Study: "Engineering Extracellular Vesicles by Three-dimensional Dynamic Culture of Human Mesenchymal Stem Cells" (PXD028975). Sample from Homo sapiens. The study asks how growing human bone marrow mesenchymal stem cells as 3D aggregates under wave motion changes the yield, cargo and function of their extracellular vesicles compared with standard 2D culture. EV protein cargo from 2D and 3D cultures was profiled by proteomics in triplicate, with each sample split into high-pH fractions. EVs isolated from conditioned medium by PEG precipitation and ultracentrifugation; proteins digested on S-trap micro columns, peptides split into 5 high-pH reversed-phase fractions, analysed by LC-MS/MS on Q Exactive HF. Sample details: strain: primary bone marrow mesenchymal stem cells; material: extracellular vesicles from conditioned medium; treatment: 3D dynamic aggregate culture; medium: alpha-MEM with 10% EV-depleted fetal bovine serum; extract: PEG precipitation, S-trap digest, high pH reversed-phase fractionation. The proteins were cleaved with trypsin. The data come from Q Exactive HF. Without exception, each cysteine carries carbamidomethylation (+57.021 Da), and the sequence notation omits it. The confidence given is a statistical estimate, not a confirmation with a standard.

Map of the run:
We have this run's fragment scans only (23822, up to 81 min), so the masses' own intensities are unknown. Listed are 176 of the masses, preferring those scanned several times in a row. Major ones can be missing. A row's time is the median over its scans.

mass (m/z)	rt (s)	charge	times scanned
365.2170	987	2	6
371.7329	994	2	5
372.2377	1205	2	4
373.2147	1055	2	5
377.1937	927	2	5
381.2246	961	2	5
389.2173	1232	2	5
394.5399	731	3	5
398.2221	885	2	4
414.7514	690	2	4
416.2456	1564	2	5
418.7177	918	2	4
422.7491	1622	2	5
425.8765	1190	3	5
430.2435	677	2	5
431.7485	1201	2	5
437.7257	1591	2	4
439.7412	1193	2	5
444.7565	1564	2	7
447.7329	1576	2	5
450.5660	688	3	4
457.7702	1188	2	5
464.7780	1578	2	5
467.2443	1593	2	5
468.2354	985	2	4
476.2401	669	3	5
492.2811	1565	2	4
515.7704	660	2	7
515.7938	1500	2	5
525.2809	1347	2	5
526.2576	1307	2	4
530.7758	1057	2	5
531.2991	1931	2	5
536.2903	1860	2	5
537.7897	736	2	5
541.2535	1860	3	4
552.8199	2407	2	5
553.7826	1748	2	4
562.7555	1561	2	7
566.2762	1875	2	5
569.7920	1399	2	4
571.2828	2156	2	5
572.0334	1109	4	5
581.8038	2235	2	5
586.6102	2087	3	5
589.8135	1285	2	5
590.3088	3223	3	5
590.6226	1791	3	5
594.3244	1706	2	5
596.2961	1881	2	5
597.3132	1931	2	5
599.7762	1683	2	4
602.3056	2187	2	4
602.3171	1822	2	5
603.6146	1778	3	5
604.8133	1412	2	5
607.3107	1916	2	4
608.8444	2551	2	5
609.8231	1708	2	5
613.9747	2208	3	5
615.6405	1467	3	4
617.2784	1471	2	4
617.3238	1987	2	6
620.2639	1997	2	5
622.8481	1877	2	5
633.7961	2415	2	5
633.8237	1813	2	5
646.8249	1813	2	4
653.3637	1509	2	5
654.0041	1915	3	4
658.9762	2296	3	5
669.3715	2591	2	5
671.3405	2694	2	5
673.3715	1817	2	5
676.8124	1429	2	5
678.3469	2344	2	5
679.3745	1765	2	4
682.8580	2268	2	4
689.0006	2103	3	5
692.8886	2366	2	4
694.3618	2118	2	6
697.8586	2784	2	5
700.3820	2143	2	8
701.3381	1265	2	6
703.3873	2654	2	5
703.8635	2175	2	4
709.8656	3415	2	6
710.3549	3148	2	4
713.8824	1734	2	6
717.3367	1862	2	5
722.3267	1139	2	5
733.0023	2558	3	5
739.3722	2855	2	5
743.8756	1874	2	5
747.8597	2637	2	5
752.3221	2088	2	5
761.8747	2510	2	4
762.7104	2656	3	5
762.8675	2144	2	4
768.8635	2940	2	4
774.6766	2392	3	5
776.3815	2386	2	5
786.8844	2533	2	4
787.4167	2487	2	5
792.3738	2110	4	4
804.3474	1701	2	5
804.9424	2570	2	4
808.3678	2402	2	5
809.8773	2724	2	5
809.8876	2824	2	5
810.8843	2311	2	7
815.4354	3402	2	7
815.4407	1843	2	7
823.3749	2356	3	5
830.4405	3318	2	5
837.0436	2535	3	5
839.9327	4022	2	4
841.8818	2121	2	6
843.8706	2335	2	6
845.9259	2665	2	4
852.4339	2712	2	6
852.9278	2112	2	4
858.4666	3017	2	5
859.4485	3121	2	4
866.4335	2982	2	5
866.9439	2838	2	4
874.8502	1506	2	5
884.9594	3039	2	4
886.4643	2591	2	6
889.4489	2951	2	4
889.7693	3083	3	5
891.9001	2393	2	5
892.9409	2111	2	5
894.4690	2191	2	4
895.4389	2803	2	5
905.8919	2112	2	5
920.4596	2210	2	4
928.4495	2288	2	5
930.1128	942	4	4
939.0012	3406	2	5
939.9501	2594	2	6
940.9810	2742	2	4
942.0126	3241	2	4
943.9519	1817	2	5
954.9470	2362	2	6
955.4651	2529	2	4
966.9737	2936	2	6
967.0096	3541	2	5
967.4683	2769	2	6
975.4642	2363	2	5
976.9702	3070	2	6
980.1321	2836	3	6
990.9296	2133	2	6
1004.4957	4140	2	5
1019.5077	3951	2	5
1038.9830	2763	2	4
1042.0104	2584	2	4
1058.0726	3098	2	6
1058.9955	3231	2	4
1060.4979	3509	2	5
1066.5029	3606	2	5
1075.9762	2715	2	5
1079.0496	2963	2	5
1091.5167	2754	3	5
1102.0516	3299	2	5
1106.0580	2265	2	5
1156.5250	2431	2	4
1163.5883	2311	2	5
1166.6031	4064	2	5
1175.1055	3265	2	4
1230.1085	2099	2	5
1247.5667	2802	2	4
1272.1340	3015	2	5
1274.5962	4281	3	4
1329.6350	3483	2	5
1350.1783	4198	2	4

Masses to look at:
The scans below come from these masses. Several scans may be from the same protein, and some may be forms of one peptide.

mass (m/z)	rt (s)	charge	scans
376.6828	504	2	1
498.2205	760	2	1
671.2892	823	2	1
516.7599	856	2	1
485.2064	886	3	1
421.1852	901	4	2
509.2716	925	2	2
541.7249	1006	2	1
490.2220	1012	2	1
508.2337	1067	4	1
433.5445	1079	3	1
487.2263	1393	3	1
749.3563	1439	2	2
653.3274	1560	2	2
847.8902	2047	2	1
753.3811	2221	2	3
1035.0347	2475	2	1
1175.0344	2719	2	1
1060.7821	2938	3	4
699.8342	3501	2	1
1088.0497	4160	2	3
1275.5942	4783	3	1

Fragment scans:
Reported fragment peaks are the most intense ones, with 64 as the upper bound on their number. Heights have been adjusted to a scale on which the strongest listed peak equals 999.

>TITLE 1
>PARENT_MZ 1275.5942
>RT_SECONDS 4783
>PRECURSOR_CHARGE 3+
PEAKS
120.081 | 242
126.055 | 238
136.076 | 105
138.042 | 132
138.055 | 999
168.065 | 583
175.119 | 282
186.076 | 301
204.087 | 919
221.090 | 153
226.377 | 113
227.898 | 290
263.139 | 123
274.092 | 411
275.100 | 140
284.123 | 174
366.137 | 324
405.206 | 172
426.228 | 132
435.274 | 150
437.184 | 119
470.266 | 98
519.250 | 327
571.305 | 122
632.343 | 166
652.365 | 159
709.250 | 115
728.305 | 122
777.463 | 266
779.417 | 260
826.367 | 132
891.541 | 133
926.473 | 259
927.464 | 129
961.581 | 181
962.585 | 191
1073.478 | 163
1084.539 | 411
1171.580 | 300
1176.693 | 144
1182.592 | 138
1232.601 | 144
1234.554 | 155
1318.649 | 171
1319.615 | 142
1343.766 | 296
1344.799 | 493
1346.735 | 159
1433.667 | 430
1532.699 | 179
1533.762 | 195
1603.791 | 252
Annotated peaks: y1 +R (175.119); y3 +TE (405.206); y4 +N (519.250); y5 +I (632.343); y6 +F (779.417); y7 +F (926.473); y9 +GT (1084.539); y10 +S (1171.580); y11 +F (1318.649); y12 +D (1433.667); y14 +AV (1603.791); b4 (470.266); b5 +T (571.305); b6-H2O (652.365); F immonium (120.081); Y immonium (136.076)
Leading candidate: ELVQTVNCDPGLAVGYDEFNAVDFSGTFFINTER, probability 90%
Probably co-isolated: HVWFGESM(+15.99)TDGFQFEYGGQGSDPADVAIQLTFLR/3 at m/z 1274.59, with y3 (435.274); y6 (777.463); y8 (961.581); y12 (1343.766)

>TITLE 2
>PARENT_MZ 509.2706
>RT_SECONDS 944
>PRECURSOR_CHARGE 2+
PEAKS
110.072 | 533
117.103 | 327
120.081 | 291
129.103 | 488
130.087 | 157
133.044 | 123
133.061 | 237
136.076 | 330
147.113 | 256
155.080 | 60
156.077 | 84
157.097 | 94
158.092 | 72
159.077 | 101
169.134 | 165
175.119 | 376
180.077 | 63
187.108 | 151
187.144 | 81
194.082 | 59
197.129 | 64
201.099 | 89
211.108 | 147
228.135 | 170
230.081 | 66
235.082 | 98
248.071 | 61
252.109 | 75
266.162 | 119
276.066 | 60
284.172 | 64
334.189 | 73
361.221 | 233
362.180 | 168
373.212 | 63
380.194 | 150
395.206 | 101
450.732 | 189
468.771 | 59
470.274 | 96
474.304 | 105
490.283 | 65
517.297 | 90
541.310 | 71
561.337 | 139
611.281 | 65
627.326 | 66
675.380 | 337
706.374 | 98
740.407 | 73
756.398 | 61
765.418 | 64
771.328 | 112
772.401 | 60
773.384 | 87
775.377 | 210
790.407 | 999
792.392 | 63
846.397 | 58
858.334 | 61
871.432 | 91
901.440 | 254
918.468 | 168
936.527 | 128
Annotated peaks: y1 +K (147.113); y6 (675.380); y7 +D (790.407); y8 +Q (918.468); b2 +VQ (228.135); b8 (871.432); y1-H2O (129.103); y1-NH3 (130.087); y7-H2O (772.401); y7-NH3 (773.384); y8-NH3 (901.440); y8-H2O(2+) (450.732); b2-NH3 (211.108)
Leading candidate: VQDLGRDSK, probability 98%

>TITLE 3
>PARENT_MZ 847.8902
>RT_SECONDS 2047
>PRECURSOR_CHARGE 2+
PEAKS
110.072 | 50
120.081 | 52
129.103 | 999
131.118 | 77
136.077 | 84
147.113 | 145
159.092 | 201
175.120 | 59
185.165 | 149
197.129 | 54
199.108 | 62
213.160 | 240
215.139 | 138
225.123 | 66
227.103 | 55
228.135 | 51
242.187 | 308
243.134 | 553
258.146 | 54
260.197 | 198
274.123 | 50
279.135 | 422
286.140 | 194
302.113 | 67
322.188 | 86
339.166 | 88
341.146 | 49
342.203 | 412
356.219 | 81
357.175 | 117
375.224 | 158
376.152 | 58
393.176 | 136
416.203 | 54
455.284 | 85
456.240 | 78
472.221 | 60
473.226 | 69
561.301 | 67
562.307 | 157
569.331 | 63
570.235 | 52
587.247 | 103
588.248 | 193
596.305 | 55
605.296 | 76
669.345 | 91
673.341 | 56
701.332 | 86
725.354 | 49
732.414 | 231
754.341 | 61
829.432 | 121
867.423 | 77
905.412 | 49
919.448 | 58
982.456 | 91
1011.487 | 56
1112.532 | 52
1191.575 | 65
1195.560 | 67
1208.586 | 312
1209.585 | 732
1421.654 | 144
Annotated peaks: y1 +R (175.120); y2 +F (322.188); y6 (754.341); y7 +I (867.423); y8 +D (982.456); y10 +NV (1195.560); y12 +PE (1421.654); b2 +IC (274.123); F immonium (120.081)
Leading candidate: ICPENVDISETDFR, probability 90%

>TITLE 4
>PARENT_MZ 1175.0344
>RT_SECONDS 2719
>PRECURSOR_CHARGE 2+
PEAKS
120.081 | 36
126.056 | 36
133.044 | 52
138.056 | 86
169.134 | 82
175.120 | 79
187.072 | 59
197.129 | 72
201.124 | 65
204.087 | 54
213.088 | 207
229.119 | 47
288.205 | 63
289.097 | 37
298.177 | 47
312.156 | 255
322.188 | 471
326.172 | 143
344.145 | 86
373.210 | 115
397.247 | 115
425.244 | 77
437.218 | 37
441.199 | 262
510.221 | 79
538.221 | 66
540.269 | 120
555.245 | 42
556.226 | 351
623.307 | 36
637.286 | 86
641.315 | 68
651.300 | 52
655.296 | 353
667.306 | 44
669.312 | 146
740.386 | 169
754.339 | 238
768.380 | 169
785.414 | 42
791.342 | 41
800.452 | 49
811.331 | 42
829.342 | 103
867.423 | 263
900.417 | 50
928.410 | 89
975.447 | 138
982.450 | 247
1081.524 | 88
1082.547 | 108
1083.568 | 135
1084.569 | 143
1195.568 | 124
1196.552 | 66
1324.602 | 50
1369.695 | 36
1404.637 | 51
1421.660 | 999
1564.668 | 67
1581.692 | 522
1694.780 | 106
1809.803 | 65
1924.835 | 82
Against scan 3, the neutral mass is about 654.29 Da heavier. The peaks in common include that scan's y1, y2, y6, y7, y8, y10 and y12. Shifted by that mass: that scan's b2 to 928.410 (b8 here).
Annotated peaks: y1 +R (175.120); y2 +F (322.188); y3 +D (437.218); y5 +ET (667.306); y6 +S (754.339); y7 +I (867.423); y8 +D (982.450); y9 +V (1081.524); y10 +N (1195.568); y11 +E (1324.602); y12 +P (1421.660); y13 +C (1581.692); y13(2+) (791.342); y14 +I (1694.780); y15 +D (1809.803); y16 +D (1924.835); b2 +VP (197.129); b3 +D (312.156); b4 +I (425.244); b5 +D (540.269); b6 +D (655.296); b7 +I (768.380); b8 +C (928.410); y12-NH3 (1404.637); y13-NH3 (1564.668); b6-H2O (637.286); a2 (169.134); a4 (397.247); a7 (740.386); a8 (900.417); internal IS (201.124); internal PD (213.088); internal DI (229.119); internal PDI (326.172); internal DID (344.145); internal PDID (441.199); internal PENVD (555.245); internal PDIDD (556.226); internal PDIDDI (669.312); F immonium (120.081); C(cam) immonium (133.044)
Leading candidate: VPDIDDICPENVDISETDFR, probability 99%

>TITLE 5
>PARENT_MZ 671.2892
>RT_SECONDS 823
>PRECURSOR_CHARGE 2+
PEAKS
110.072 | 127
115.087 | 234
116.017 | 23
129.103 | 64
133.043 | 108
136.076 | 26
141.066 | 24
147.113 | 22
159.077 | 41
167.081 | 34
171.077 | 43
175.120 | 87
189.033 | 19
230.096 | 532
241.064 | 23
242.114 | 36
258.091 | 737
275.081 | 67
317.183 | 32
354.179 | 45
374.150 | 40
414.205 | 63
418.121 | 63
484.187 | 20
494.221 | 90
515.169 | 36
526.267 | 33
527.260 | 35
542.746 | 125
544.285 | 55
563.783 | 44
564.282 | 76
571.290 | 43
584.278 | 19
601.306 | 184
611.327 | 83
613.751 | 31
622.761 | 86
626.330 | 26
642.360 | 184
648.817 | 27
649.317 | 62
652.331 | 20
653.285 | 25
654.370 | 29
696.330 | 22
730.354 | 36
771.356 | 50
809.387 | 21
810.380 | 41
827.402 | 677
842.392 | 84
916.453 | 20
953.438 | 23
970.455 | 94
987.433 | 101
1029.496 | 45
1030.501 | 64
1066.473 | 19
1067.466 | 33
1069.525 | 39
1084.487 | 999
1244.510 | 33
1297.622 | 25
Annotated peaks: y1 +R (175.120); y5 (544.285); y6 +G (601.306); y7 +E (730.354); y8 +P (827.402); y8(2+) (414.205); y9 +C (987.433); y9(2+) (494.221); y10 +P (1084.487); y10(2+) (542.746); y11 +C (1244.510); y11(2+) (622.761); b2 +PC (258.091); y5-NH3 (527.260); y6-NH3 (584.278); y8-H2O (809.387); y8-NH3 (810.380); y10-H2O (1066.473); y10-NH3 (1067.466); y11-H2O(2+) (613.751); a2 (230.096); internal PGS (242.114); internal CPC (418.121); internal PCPE (484.187); C(cam) immonium (133.043)
Leading candidate: PCPCPEGPGSQR, probability 99%

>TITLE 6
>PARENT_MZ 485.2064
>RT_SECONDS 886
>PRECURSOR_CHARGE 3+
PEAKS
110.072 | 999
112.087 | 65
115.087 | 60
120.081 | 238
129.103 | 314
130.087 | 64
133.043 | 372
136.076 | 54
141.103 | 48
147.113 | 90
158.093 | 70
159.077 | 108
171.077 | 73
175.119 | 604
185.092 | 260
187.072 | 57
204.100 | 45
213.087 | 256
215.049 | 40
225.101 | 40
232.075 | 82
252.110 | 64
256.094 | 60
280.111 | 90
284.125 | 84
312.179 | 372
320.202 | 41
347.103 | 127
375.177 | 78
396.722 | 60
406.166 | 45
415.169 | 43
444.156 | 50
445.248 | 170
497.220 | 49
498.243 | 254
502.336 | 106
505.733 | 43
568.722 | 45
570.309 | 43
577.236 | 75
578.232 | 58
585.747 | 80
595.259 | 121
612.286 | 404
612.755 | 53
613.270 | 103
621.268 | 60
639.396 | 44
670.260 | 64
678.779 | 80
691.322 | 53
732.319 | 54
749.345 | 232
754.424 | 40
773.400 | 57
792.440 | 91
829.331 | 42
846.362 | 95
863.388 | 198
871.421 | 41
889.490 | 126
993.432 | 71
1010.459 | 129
Annotated peaks: y1 +R (175.119); y2 +H (312.179); y4 +GE (498.243); y5 +N (612.286); y6 +H (749.345); y6(2+) (375.177); y7 +N (863.388); y8 +F (1010.459); y8(2+) (505.733); y9(2+) +C (585.747); y10(2+) +A (621.268); y11(2+) +D (678.779); b2 +PD (213.087); b3 +A (284.125); b4 +C (444.156); y1-NH3 (158.093); y5-NH3 (595.259); y6-NH3 (732.319); y7-NH3 (846.362); y8-NH3 (993.432); y8-NH3(2+) (497.220); y9-NH3(2+) (577.236); y10-NH3(2+) (612.755); a2 (185.092); internal DA-CO (159.077); internal DA (187.072); internal AC (232.075); internal NH (252.110); internal DAC (347.103); H immonium (110.072); R-NH3 immonium (112.087); F immonium (120.081); C(cam) immonium (133.043)
Leading candidate: PDACFNHNGEHR, probability 99%

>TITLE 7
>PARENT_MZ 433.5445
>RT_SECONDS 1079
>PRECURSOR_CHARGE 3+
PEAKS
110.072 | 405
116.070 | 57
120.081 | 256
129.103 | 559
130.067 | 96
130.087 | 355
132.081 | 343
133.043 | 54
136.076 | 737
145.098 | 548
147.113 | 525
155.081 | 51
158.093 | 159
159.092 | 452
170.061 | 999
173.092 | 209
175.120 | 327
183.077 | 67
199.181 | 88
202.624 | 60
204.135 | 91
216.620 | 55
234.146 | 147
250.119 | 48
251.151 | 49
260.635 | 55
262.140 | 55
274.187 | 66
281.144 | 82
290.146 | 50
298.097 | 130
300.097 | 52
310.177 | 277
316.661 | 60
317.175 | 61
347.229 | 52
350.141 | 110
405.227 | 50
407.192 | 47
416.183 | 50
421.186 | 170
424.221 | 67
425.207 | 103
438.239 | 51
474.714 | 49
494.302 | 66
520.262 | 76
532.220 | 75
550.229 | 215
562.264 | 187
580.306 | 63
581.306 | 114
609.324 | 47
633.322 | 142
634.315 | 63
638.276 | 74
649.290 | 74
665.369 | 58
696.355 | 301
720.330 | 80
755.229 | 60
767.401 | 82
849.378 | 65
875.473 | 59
Annotated peaks: y1 +R (175.120); y2 +D (290.146); y3 +M (421.186); y4 +E (550.229); y6 +AV (720.330); y7 +E (849.378); y1-NH3 (158.093); y4-H2O (532.220); y7-H2O(2+) (416.183); b2-NH3 (183.077); b4-H2O(2+) (216.620); b5-NH3 (562.264); b5-H2O(2+) (281.144); b6-H2O(2+) (316.661); H immonium (110.072)
Leading candidate: QALHEAVEMDR, probability 99%

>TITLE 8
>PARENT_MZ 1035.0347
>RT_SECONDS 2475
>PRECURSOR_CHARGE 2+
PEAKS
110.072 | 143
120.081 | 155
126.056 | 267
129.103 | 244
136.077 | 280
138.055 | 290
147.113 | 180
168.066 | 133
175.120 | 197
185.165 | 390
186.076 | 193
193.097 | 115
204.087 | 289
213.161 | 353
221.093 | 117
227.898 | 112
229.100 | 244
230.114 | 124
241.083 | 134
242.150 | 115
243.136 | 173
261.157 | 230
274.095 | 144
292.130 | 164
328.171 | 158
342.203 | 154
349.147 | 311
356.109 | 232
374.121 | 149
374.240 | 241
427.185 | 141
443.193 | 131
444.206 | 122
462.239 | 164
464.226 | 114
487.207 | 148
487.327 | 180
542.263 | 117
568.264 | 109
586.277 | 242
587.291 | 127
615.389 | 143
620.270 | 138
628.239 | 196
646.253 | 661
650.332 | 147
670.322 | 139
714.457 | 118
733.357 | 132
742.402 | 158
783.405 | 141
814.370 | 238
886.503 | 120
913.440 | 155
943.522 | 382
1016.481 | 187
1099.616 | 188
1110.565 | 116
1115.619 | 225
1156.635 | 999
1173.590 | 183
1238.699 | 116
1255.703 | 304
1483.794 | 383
Annotated peaks: y1 +K (147.113); y2 +N (261.157); y3 +L (374.240); y4 +I (487.327); y5 +Q (615.389); y6 +V (714.457); y8 +GD (886.503); y9 +G (943.522); y11 +GV (1099.616); y12 +G (1156.635); y13 +V (1255.703); y15 +PM (1483.794); y15(2+) (742.402); b2 +VL (213.161); b3 +E (342.203); b5 +ED (586.277); b7 +PM (814.370); b8 +V (913.440); y1-H2O (129.103); b5-H2O (568.264); a2 (185.165); internal PM (229.100); internal QI (242.150); internal LE (243.136); internal PMV (328.171); internal EED-H2O (356.109); internal EED (374.121); internal LEED (487.207)
Leading candidate: VLEEDPMVGGVGGDVQILNK, probability 99%

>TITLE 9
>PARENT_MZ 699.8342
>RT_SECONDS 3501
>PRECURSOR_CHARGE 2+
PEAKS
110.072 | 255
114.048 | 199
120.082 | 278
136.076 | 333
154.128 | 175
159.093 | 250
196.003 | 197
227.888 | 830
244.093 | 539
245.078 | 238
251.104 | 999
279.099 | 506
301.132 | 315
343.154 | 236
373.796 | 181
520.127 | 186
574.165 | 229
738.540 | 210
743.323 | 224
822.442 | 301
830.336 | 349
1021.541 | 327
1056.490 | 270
Annotated peaks: y10 (1056.490); b2 +QD (244.093); H immonium (110.072)
Leading candidate: QDVVCVGGSHQGR, probability 60%

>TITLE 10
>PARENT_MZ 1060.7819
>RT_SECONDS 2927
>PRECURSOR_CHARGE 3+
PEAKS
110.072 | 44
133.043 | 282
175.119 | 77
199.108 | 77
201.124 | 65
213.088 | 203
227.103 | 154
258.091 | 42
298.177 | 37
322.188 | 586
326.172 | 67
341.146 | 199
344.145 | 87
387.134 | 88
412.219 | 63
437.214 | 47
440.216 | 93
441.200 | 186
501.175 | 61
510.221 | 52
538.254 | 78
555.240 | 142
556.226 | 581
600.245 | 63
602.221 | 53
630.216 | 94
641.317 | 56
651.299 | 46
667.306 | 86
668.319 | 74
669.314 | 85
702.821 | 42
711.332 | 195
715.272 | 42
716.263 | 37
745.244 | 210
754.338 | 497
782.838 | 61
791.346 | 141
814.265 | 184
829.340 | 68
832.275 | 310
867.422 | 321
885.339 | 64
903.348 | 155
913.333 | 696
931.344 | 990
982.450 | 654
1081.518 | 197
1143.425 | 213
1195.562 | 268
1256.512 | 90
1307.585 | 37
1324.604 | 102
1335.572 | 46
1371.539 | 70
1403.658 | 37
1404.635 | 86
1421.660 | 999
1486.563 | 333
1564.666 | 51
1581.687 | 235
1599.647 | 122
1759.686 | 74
Against scan 4, this peptide measures about 831.27 Da heavier. Shared peaks include that scan's y7, y8, y9, y10, y11, y12, y13 and y13(2+). Moved by the same mass: scan 4's b3 to 1143.425 (b10 here), b4 to 1256.512 (b11 here), b5 to 1371.539 (b12 here), b6 to 1486.563 (b13 here), b7 to 1599.647 (b14 here).
Annotated peaks: y1 +R (175.119); y2 +F (322.188); y3 +D (437.214); y5 +ET (667.306); y6 +S (754.338); y7 +I (867.422); y8 +D (982.450); y9 +V (1081.518); y10 +N (1195.562); y11 +E (1324.604); y12 +P (1421.660); y12(2+) (711.332); y13 +C (1581.687); y13(2+) (791.346); b5 (630.216); b6 +D (745.244); b7 +S (832.275); b8 +V (931.344); b10 +PD (1143.425); b11 +I (1256.512); b12 +D (1371.539); b13 +D (1486.563); b14 +I (1599.647); b15 +C (1759.686); y11-NH3 (1307.585); y12-H2O (1403.658); y12-NH3 (1404.635); y12-NH3(2+) (702.821); y13-NH3 (1564.666); y13-NH3(2+) (782.838); b7-H2O (814.265); b8-H2O (913.333); a5 (602.221); a8 (903.348); internal PE-CO (199.108); internal IS (201.124); internal PD (213.088); internal PE (227.103); internal CP (258.091); internal PDI (326.172); internal PEN (341.146); internal DID (344.145); internal CPE (387.134); internal PENV (440.216); internal PDID (441.200); internal CPEN (501.175); internal PENVD (555.240); internal PDIDD (556.226); internal PDIDDI (669.314); H immonium (110.072); C(cam) immonium (133.043)
Leading candidate: DDFDHDSVPDIDDICPENVDISETDFR, probability 99%

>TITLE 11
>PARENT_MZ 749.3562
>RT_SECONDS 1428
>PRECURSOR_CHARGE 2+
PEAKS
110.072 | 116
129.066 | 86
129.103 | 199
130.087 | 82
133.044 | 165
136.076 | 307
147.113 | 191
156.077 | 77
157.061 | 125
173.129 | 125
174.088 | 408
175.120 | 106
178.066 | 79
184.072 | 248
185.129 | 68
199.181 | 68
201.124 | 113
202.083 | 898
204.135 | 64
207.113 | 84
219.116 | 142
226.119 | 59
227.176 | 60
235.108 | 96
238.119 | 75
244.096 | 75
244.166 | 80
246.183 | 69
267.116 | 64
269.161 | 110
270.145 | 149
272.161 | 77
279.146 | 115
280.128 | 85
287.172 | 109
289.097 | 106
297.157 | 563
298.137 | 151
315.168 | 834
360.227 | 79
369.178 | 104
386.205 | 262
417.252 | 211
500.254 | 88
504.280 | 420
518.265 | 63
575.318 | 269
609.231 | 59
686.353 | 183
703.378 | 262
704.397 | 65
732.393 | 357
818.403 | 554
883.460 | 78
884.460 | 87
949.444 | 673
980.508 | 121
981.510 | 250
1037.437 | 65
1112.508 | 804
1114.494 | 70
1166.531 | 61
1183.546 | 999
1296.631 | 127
Annotated peaks: y1 +K (147.113); y2 +V (246.183); y3 +N (360.227); y4 +G (417.252); y5 +S (504.280); y6 +A (575.318); y7 +Q (703.378); y8 +D (818.403); y9 +M (949.444); y10 +Y (1112.508); y11 +A (1183.546); y12 +I (1296.631); b2 +NS (202.083); b3 +I (315.168); b4 +A (386.205); y1-H2O (129.103); y1-NH3 (130.087); y7-NH3 (686.353); b2-H2O (184.072); b3-H2O (297.157); b3-NH3 (298.137); b4-NH3 (369.178); a2 (174.088); a3 (287.172); internal SI-CO (173.129); internal IA (185.129); internal SI (201.124); internal AY-CO (207.113); internal AY (235.108); internal DQ (244.096); internal SIA (272.161); Y immonium (136.076)
Leading candidate: NSIAYMDQASGNVK, probability 99%

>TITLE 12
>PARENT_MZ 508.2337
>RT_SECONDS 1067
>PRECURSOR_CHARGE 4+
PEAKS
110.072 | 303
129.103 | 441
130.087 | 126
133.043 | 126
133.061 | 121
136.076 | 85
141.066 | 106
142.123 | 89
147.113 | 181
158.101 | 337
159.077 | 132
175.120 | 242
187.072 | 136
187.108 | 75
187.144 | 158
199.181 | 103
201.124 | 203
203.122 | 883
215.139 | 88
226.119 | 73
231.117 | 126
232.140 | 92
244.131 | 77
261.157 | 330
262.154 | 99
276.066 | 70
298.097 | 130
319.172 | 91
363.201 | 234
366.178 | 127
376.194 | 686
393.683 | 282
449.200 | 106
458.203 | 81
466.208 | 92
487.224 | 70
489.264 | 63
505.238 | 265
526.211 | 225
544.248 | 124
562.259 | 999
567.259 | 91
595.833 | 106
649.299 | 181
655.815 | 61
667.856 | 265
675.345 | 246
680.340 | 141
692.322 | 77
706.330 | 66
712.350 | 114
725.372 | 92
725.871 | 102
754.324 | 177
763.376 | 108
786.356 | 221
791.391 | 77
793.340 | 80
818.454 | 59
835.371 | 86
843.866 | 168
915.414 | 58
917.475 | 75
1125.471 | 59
Annotated peaks: no ion series assigned
Leading candidate: unidentified

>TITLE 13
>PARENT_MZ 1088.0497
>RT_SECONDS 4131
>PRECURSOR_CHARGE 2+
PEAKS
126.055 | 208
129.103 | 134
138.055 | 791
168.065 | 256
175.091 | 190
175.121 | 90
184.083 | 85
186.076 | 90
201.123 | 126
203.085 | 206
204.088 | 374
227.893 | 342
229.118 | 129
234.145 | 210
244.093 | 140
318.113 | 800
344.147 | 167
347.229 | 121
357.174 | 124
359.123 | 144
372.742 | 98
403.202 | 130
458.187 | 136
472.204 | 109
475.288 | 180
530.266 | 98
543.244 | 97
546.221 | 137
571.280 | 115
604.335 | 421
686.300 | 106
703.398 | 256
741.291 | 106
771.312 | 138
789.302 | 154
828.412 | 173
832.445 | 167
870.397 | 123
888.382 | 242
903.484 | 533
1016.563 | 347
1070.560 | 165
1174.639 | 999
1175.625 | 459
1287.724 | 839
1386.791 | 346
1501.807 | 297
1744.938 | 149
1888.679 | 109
Annotated peaks: y2 +SK (234.145); y3 +L (347.229); y4 +Q (475.288); y5 +E (604.335); y6 +V (703.398); y7 +E (832.445); y8 +A (903.484); y9 +L (1016.563); y11 +SA (1174.639); y12 +L (1287.724); y13 +V (1386.791); y14 +D (1501.807); b2 +AM (203.085); b3 +D (318.113); b5 +LD (546.221); b7 +QD (789.302); b8 +V (888.382); y1-H2O (129.103); y10-NH3 (1070.560); b7-H2O (771.312); a2 (175.091); internal LS (201.123); internal DL (229.118); internal DQ (244.093); internal DLD (344.147); internal LDQ (357.174); internal DQD (359.123); internal DQDV (458.187); internal DLDQ (472.204)
Leading candidate: AMDLDQDVLSALAEVEQLSK, probability 99%

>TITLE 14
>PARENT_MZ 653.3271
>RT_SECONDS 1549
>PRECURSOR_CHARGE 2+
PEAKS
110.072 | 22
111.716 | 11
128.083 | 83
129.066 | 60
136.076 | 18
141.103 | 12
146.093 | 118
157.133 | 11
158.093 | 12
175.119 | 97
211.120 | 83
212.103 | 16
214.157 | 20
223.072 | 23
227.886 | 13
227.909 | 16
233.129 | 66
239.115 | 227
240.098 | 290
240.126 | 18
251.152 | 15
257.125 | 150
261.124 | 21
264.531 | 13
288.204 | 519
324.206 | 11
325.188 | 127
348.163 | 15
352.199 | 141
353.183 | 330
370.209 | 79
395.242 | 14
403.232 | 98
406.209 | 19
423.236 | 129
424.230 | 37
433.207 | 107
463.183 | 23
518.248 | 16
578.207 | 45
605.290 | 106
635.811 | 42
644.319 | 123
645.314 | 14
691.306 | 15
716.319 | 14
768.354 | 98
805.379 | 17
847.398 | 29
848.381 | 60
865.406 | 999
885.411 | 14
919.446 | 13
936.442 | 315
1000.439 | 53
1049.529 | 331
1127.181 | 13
Annotated peaks: y1 +R (175.119); y2 +L (288.204); y3 +D (403.232); y5 +SD (605.290); y6 +Y (768.354); y7 +P (865.406); y7(2+) (433.207); y8 +A (936.442); y9 +L (1049.529); b2 +QQ (257.125); b3 +L (370.209); y1-NH3 (158.093); y7-H2O (847.398); y7-NH3 (848.381); b2-H2O (239.115); b2-NH3 (240.098); b3-H2O (352.199); b3-NH3 (353.183); b4-H2O (423.236); b8-H2O (885.411); b9-H2O (1000.439); precursor-H2O(2+) (644.319); internal PY-CO (233.129); internal PY (261.124); internal PYSD (463.183); internal PYSDD (578.207); Y immonium (136.076)
Leading candidate: QQLAPYSDDLR, probability 99%

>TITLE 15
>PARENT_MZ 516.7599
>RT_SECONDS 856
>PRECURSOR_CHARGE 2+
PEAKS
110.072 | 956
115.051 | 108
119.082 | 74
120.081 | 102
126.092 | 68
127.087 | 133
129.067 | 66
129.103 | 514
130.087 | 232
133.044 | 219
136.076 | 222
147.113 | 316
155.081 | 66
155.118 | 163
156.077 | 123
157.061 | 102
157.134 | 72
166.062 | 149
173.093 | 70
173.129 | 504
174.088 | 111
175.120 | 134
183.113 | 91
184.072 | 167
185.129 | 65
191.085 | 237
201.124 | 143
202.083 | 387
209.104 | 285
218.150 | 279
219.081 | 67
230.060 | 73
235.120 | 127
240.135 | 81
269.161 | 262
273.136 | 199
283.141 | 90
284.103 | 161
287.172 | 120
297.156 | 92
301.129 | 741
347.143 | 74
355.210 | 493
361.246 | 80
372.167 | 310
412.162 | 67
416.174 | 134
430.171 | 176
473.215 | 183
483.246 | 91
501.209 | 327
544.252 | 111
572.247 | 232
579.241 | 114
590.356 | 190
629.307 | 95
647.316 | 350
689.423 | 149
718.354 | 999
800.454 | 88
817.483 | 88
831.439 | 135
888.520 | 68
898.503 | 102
Annotated peaks: y1 +K (147.113); y2 +A (218.150); y3 +H (355.210); y5 +EY (647.316); y6 +A (718.354); y7 +L (831.439); b2 +GG (115.051); b3 +S (202.083); y1-H2O (129.103); y1-NH3 (130.087); y2-NH3 (201.124); y5-H2O (629.307); b3-H2O (184.072); b4-H2O (297.156); a3 (174.088); internal YHA (372.167); internal EYH-H2O (412.162); internal EYH (430.171); internal AEYH (501.209); H immonium (110.072); Y immonium (136.076)
Leading candidate: GGSLAEYHAK, probability 99%

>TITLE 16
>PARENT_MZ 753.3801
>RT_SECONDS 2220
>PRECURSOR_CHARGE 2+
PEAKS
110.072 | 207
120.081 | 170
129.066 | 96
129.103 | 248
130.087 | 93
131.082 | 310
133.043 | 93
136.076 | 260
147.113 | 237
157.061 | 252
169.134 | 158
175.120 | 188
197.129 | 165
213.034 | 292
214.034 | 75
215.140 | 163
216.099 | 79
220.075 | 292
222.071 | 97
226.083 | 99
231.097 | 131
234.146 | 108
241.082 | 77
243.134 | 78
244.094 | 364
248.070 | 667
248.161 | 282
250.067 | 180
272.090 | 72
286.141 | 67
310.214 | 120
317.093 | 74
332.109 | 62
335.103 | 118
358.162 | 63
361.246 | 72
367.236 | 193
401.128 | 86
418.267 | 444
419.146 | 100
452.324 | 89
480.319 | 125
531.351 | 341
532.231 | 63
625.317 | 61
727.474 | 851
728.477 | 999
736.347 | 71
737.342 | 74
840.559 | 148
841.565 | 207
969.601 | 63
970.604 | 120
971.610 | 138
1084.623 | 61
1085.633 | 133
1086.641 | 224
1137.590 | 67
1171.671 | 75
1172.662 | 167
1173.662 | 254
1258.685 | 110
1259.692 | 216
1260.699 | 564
Annotated peaks: y1 +K (147.113); y2 +T (248.161); y3 +L (361.246); y4 +G (418.267); y5 +L (531.351); y7 +PV (727.474); y8 +L (840.559); y9 +E (969.601); y10 +D (1084.623); y11 +S (1171.671); y12 +S (1258.685); b2 +SC (248.070); b3 +S (335.103); y1-H2O (129.103); y1-NH3 (130.087); b3-H2O (317.093); a2 (220.075); internal LPV (310.214); internal SDE (332.109); internal DEL (358.162); internal PVLG (367.236); internal PVLGL (480.319); C(cam) immonium (133.043)
Leading candidate: SCSSDELPVLGLTK, probability 99%

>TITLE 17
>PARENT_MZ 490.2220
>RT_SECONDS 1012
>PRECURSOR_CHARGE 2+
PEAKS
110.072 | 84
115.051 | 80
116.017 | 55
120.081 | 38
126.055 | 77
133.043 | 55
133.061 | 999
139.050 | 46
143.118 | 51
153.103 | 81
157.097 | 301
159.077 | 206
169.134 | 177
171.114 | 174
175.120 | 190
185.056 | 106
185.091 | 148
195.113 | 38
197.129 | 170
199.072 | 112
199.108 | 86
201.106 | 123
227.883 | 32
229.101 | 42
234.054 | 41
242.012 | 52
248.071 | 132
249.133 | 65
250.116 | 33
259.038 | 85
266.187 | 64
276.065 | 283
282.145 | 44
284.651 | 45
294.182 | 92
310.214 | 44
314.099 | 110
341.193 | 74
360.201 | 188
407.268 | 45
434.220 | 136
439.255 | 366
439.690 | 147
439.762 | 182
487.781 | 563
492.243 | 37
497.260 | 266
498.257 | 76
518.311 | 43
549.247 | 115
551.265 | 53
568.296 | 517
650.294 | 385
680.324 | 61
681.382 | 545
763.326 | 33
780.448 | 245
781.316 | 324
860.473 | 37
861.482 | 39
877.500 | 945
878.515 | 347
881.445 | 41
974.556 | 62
Annotated peaks: y1 +R (175.120); y3 +VC (434.220); y4 +D (549.247); y5 +T (650.294); b2 +TP (199.108); y6-H2O (763.326); a2 (171.114); C(cam) immonium (133.043)
Leading candidate: TPMTDVCR, probability 90%

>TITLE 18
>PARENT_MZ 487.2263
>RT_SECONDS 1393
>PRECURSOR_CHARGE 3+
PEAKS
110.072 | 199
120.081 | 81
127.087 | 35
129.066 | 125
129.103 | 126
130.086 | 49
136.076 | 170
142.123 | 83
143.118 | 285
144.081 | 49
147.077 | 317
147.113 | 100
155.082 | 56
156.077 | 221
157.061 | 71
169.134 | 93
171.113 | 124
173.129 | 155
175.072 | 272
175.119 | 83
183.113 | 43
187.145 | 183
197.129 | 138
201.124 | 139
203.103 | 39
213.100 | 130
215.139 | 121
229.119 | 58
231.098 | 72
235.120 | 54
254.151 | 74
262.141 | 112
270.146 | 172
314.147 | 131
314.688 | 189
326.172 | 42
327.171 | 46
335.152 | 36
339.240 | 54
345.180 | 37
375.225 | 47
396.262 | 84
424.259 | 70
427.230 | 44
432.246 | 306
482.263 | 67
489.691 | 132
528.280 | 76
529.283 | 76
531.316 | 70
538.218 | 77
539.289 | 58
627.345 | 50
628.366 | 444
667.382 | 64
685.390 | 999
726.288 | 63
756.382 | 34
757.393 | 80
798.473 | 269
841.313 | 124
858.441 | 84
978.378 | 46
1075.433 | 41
Annotated peaks: y1 +R (175.119); y2 +C (335.152); y5 +FDE (726.288); y6 +D (841.313); y7 +H (978.378); y7(2+) (489.691); y8 +P (1075.433); y8(2+) (538.218); b2 +AV (171.113); a2 (143.118); H immonium (110.072); F immonium (120.081)
Leading candidate: AVITPHDFDECR, probability 99%

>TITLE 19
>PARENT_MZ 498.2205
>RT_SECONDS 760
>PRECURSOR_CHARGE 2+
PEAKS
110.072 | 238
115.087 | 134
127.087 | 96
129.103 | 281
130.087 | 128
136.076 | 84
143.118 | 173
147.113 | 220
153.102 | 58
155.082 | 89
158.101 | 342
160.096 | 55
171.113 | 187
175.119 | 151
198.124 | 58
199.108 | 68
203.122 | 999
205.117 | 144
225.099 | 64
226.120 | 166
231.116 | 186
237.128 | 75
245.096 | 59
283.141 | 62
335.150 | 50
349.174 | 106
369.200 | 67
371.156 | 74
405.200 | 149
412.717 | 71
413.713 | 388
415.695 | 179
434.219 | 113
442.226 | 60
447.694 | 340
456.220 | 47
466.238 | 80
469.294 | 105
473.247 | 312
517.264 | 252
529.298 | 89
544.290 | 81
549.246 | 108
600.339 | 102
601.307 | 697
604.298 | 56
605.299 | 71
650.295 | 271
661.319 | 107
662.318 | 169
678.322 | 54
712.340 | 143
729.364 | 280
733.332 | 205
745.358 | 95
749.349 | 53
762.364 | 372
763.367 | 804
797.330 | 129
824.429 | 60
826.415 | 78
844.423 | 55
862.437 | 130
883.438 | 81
Against scan 17, this peptide measures about 16.00 Da heavier. Recurring here: scan 17's b2, y1, y3, y4 and y5.
Annotated peaks: y1 +R (175.119); y2 +C (335.150); y3 +V (434.219); y4 +D (549.246); y5 +T (650.295); y6 +M(+15.99) (797.330); y7(2+) +P (447.694); b2 +TP (199.108); y6-CH4SO (733.332); y7-CH4SO(2+) (415.695); a2 (171.113)
Leading candidate: TPM(+15.99)TDVCR, probability 90%

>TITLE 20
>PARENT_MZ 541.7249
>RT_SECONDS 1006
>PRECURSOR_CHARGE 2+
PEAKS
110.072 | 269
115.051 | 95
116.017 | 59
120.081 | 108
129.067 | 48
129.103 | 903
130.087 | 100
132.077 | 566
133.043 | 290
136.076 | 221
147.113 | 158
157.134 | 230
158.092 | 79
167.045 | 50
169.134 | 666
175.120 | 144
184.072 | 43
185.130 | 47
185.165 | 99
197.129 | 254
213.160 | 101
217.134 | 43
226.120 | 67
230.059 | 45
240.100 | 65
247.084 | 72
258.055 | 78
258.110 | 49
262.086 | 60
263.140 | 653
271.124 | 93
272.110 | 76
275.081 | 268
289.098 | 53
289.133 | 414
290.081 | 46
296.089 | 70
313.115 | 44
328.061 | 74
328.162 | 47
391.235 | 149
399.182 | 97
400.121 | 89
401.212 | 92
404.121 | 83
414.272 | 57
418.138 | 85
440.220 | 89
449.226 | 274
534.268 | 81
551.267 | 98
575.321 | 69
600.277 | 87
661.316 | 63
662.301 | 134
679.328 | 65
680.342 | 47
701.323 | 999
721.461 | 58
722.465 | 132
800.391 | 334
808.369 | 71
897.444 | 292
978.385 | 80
Annotated peaks: y2 +PF (263.140); y3 +K (391.235); y4 +C (551.267); y5 +Q (679.328); y6 +E (808.369); b2 +NC (275.081); b3 +E (404.121); y5-NH3 (662.301); b2-NH3 (258.055); a2 (247.084); F immonium (120.081); C(cam) immonium (133.043)
Leading candidate: NCEQCKPF, probability 99%

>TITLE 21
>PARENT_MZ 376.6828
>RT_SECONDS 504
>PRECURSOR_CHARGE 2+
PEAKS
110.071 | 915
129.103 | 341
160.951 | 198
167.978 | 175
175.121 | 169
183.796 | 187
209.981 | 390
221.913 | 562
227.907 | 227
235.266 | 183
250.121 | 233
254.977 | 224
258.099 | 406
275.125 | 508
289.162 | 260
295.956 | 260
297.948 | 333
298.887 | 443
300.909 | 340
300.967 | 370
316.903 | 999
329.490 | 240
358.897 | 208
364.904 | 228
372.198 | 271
Annotated peaks: y1-H2O (129.103)
Leading candidate: KSSGMDK, probability 60%

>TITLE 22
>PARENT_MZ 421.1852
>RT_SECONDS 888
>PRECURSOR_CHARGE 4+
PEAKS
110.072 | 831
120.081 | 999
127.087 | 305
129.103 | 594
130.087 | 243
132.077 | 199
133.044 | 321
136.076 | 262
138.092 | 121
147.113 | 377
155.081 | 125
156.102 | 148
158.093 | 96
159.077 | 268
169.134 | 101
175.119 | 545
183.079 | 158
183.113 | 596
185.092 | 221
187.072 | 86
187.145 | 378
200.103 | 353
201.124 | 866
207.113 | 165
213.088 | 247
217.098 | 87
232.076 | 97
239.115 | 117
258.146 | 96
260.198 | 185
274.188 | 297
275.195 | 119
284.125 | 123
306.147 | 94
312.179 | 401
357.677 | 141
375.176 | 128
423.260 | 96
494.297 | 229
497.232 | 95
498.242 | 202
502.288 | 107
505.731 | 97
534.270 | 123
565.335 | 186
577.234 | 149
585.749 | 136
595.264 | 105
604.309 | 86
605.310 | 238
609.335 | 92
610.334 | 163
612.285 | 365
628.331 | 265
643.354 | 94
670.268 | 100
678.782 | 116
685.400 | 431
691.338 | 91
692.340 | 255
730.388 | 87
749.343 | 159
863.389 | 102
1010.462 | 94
Compared with scan 6, the neutral mass is about 228.11 Da heavier. Shared peaks include scan 6's y5, y6, y6(2+), y7, y8, y8(2+), y9(2+) and y11(2+).
Annotated peaks: y1 +R (175.119); y2 +H (312.179); y4 +GE (498.242); y5 +N (612.285); y6 +H (749.343); y6(2+) (375.176); y7 +N (863.389); y8 +F (1010.462); y8(2+) (505.731); y9(2+) +C (585.749); y11(2+) +DA (678.782); y1-NH3 (158.093); y5-NH3 (595.264); y9-NH3(2+) (577.234); y11-NH3(2+) (670.268); a2 (201.124); internal PDA (284.125); H immonium (110.072); F immonium (120.081); C(cam) immonium (133.044)
Leading candidate: EVPDACFNHNGEHR, probability 99%

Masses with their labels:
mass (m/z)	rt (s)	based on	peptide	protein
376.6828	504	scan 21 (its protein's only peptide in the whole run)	KSSGMDK (uncertain)	ZNF148, if the peptide is right (rests on one peptide)
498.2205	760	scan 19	TPM(+15.99)TDVCR	LAMB1
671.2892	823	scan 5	PCPCPEGPGSQR	LAMB2
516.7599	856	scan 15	GGSLAEYHAK	APOA1 of Bos taurus, a contaminant
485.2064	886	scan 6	PDACFNHNGEHR	THBS1
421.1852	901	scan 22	EVPDACFNHNGEHR	THBS1
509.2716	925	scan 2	VQDLGRDSK	ADGRE5
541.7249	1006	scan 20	NCEQCKPF	LAMB1
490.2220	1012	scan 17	TPMTDVCR	LAMB1
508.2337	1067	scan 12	unassigned	-
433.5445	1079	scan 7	QALHEAVEMDR	ALPL
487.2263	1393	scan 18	AVITPHDFDECR	CERT1
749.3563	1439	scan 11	NSIAYMDQASGNVK	COL3A1
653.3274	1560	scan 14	QQLAPYSDDLR	APOA1 of Bos taurus, a contaminant
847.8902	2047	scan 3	ICPENVDISETDFR	THBS1
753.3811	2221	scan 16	SCSSDELPVLGLTK	LGALS3BP
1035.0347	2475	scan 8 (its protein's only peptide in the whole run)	VLEEDPMVGGVGGDVQILNK	HAS2 (rests on one peptide)
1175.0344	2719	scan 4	VPDIDDICPENVDISETDFR	THBS1
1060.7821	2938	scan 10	DDFDHDSVPDIDDICPENVDISETDFR	THBS1
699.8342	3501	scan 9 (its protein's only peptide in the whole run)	QDVVCVGGSHQGR (uncertain)	SNTG2, if the peptide is right (rests on one peptide)
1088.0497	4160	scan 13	AMDLDQDVLSALAEVEQLSK	LAMB1
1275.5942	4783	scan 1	ELVQTVNCDPGLAVGYDEFNAVDFSGTFFINTER	THBS1

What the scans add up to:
- Scans 1, 3, 4, 6, 10 and 22: 6 peptides of Thrombospondin-1 (THBS1, P07996). These scans cover residues 594-607, 932-958 and 985-1018 of its 1170 residues.
- Scans 13, 17, 19 and 20: 3 peptides of Laminin subunit beta-1 (LAMB1, P07942). These scans cover residues 373-380, 749-756 and 1444-1463 of its 1786 residues.
- Scans 14 and 15: 2 peptides of Apolipoprotein A-I (APOA1, P15497, Bos taurus), a common contaminant. These scans cover residues 184-194 and 208-217 of its 265 residues.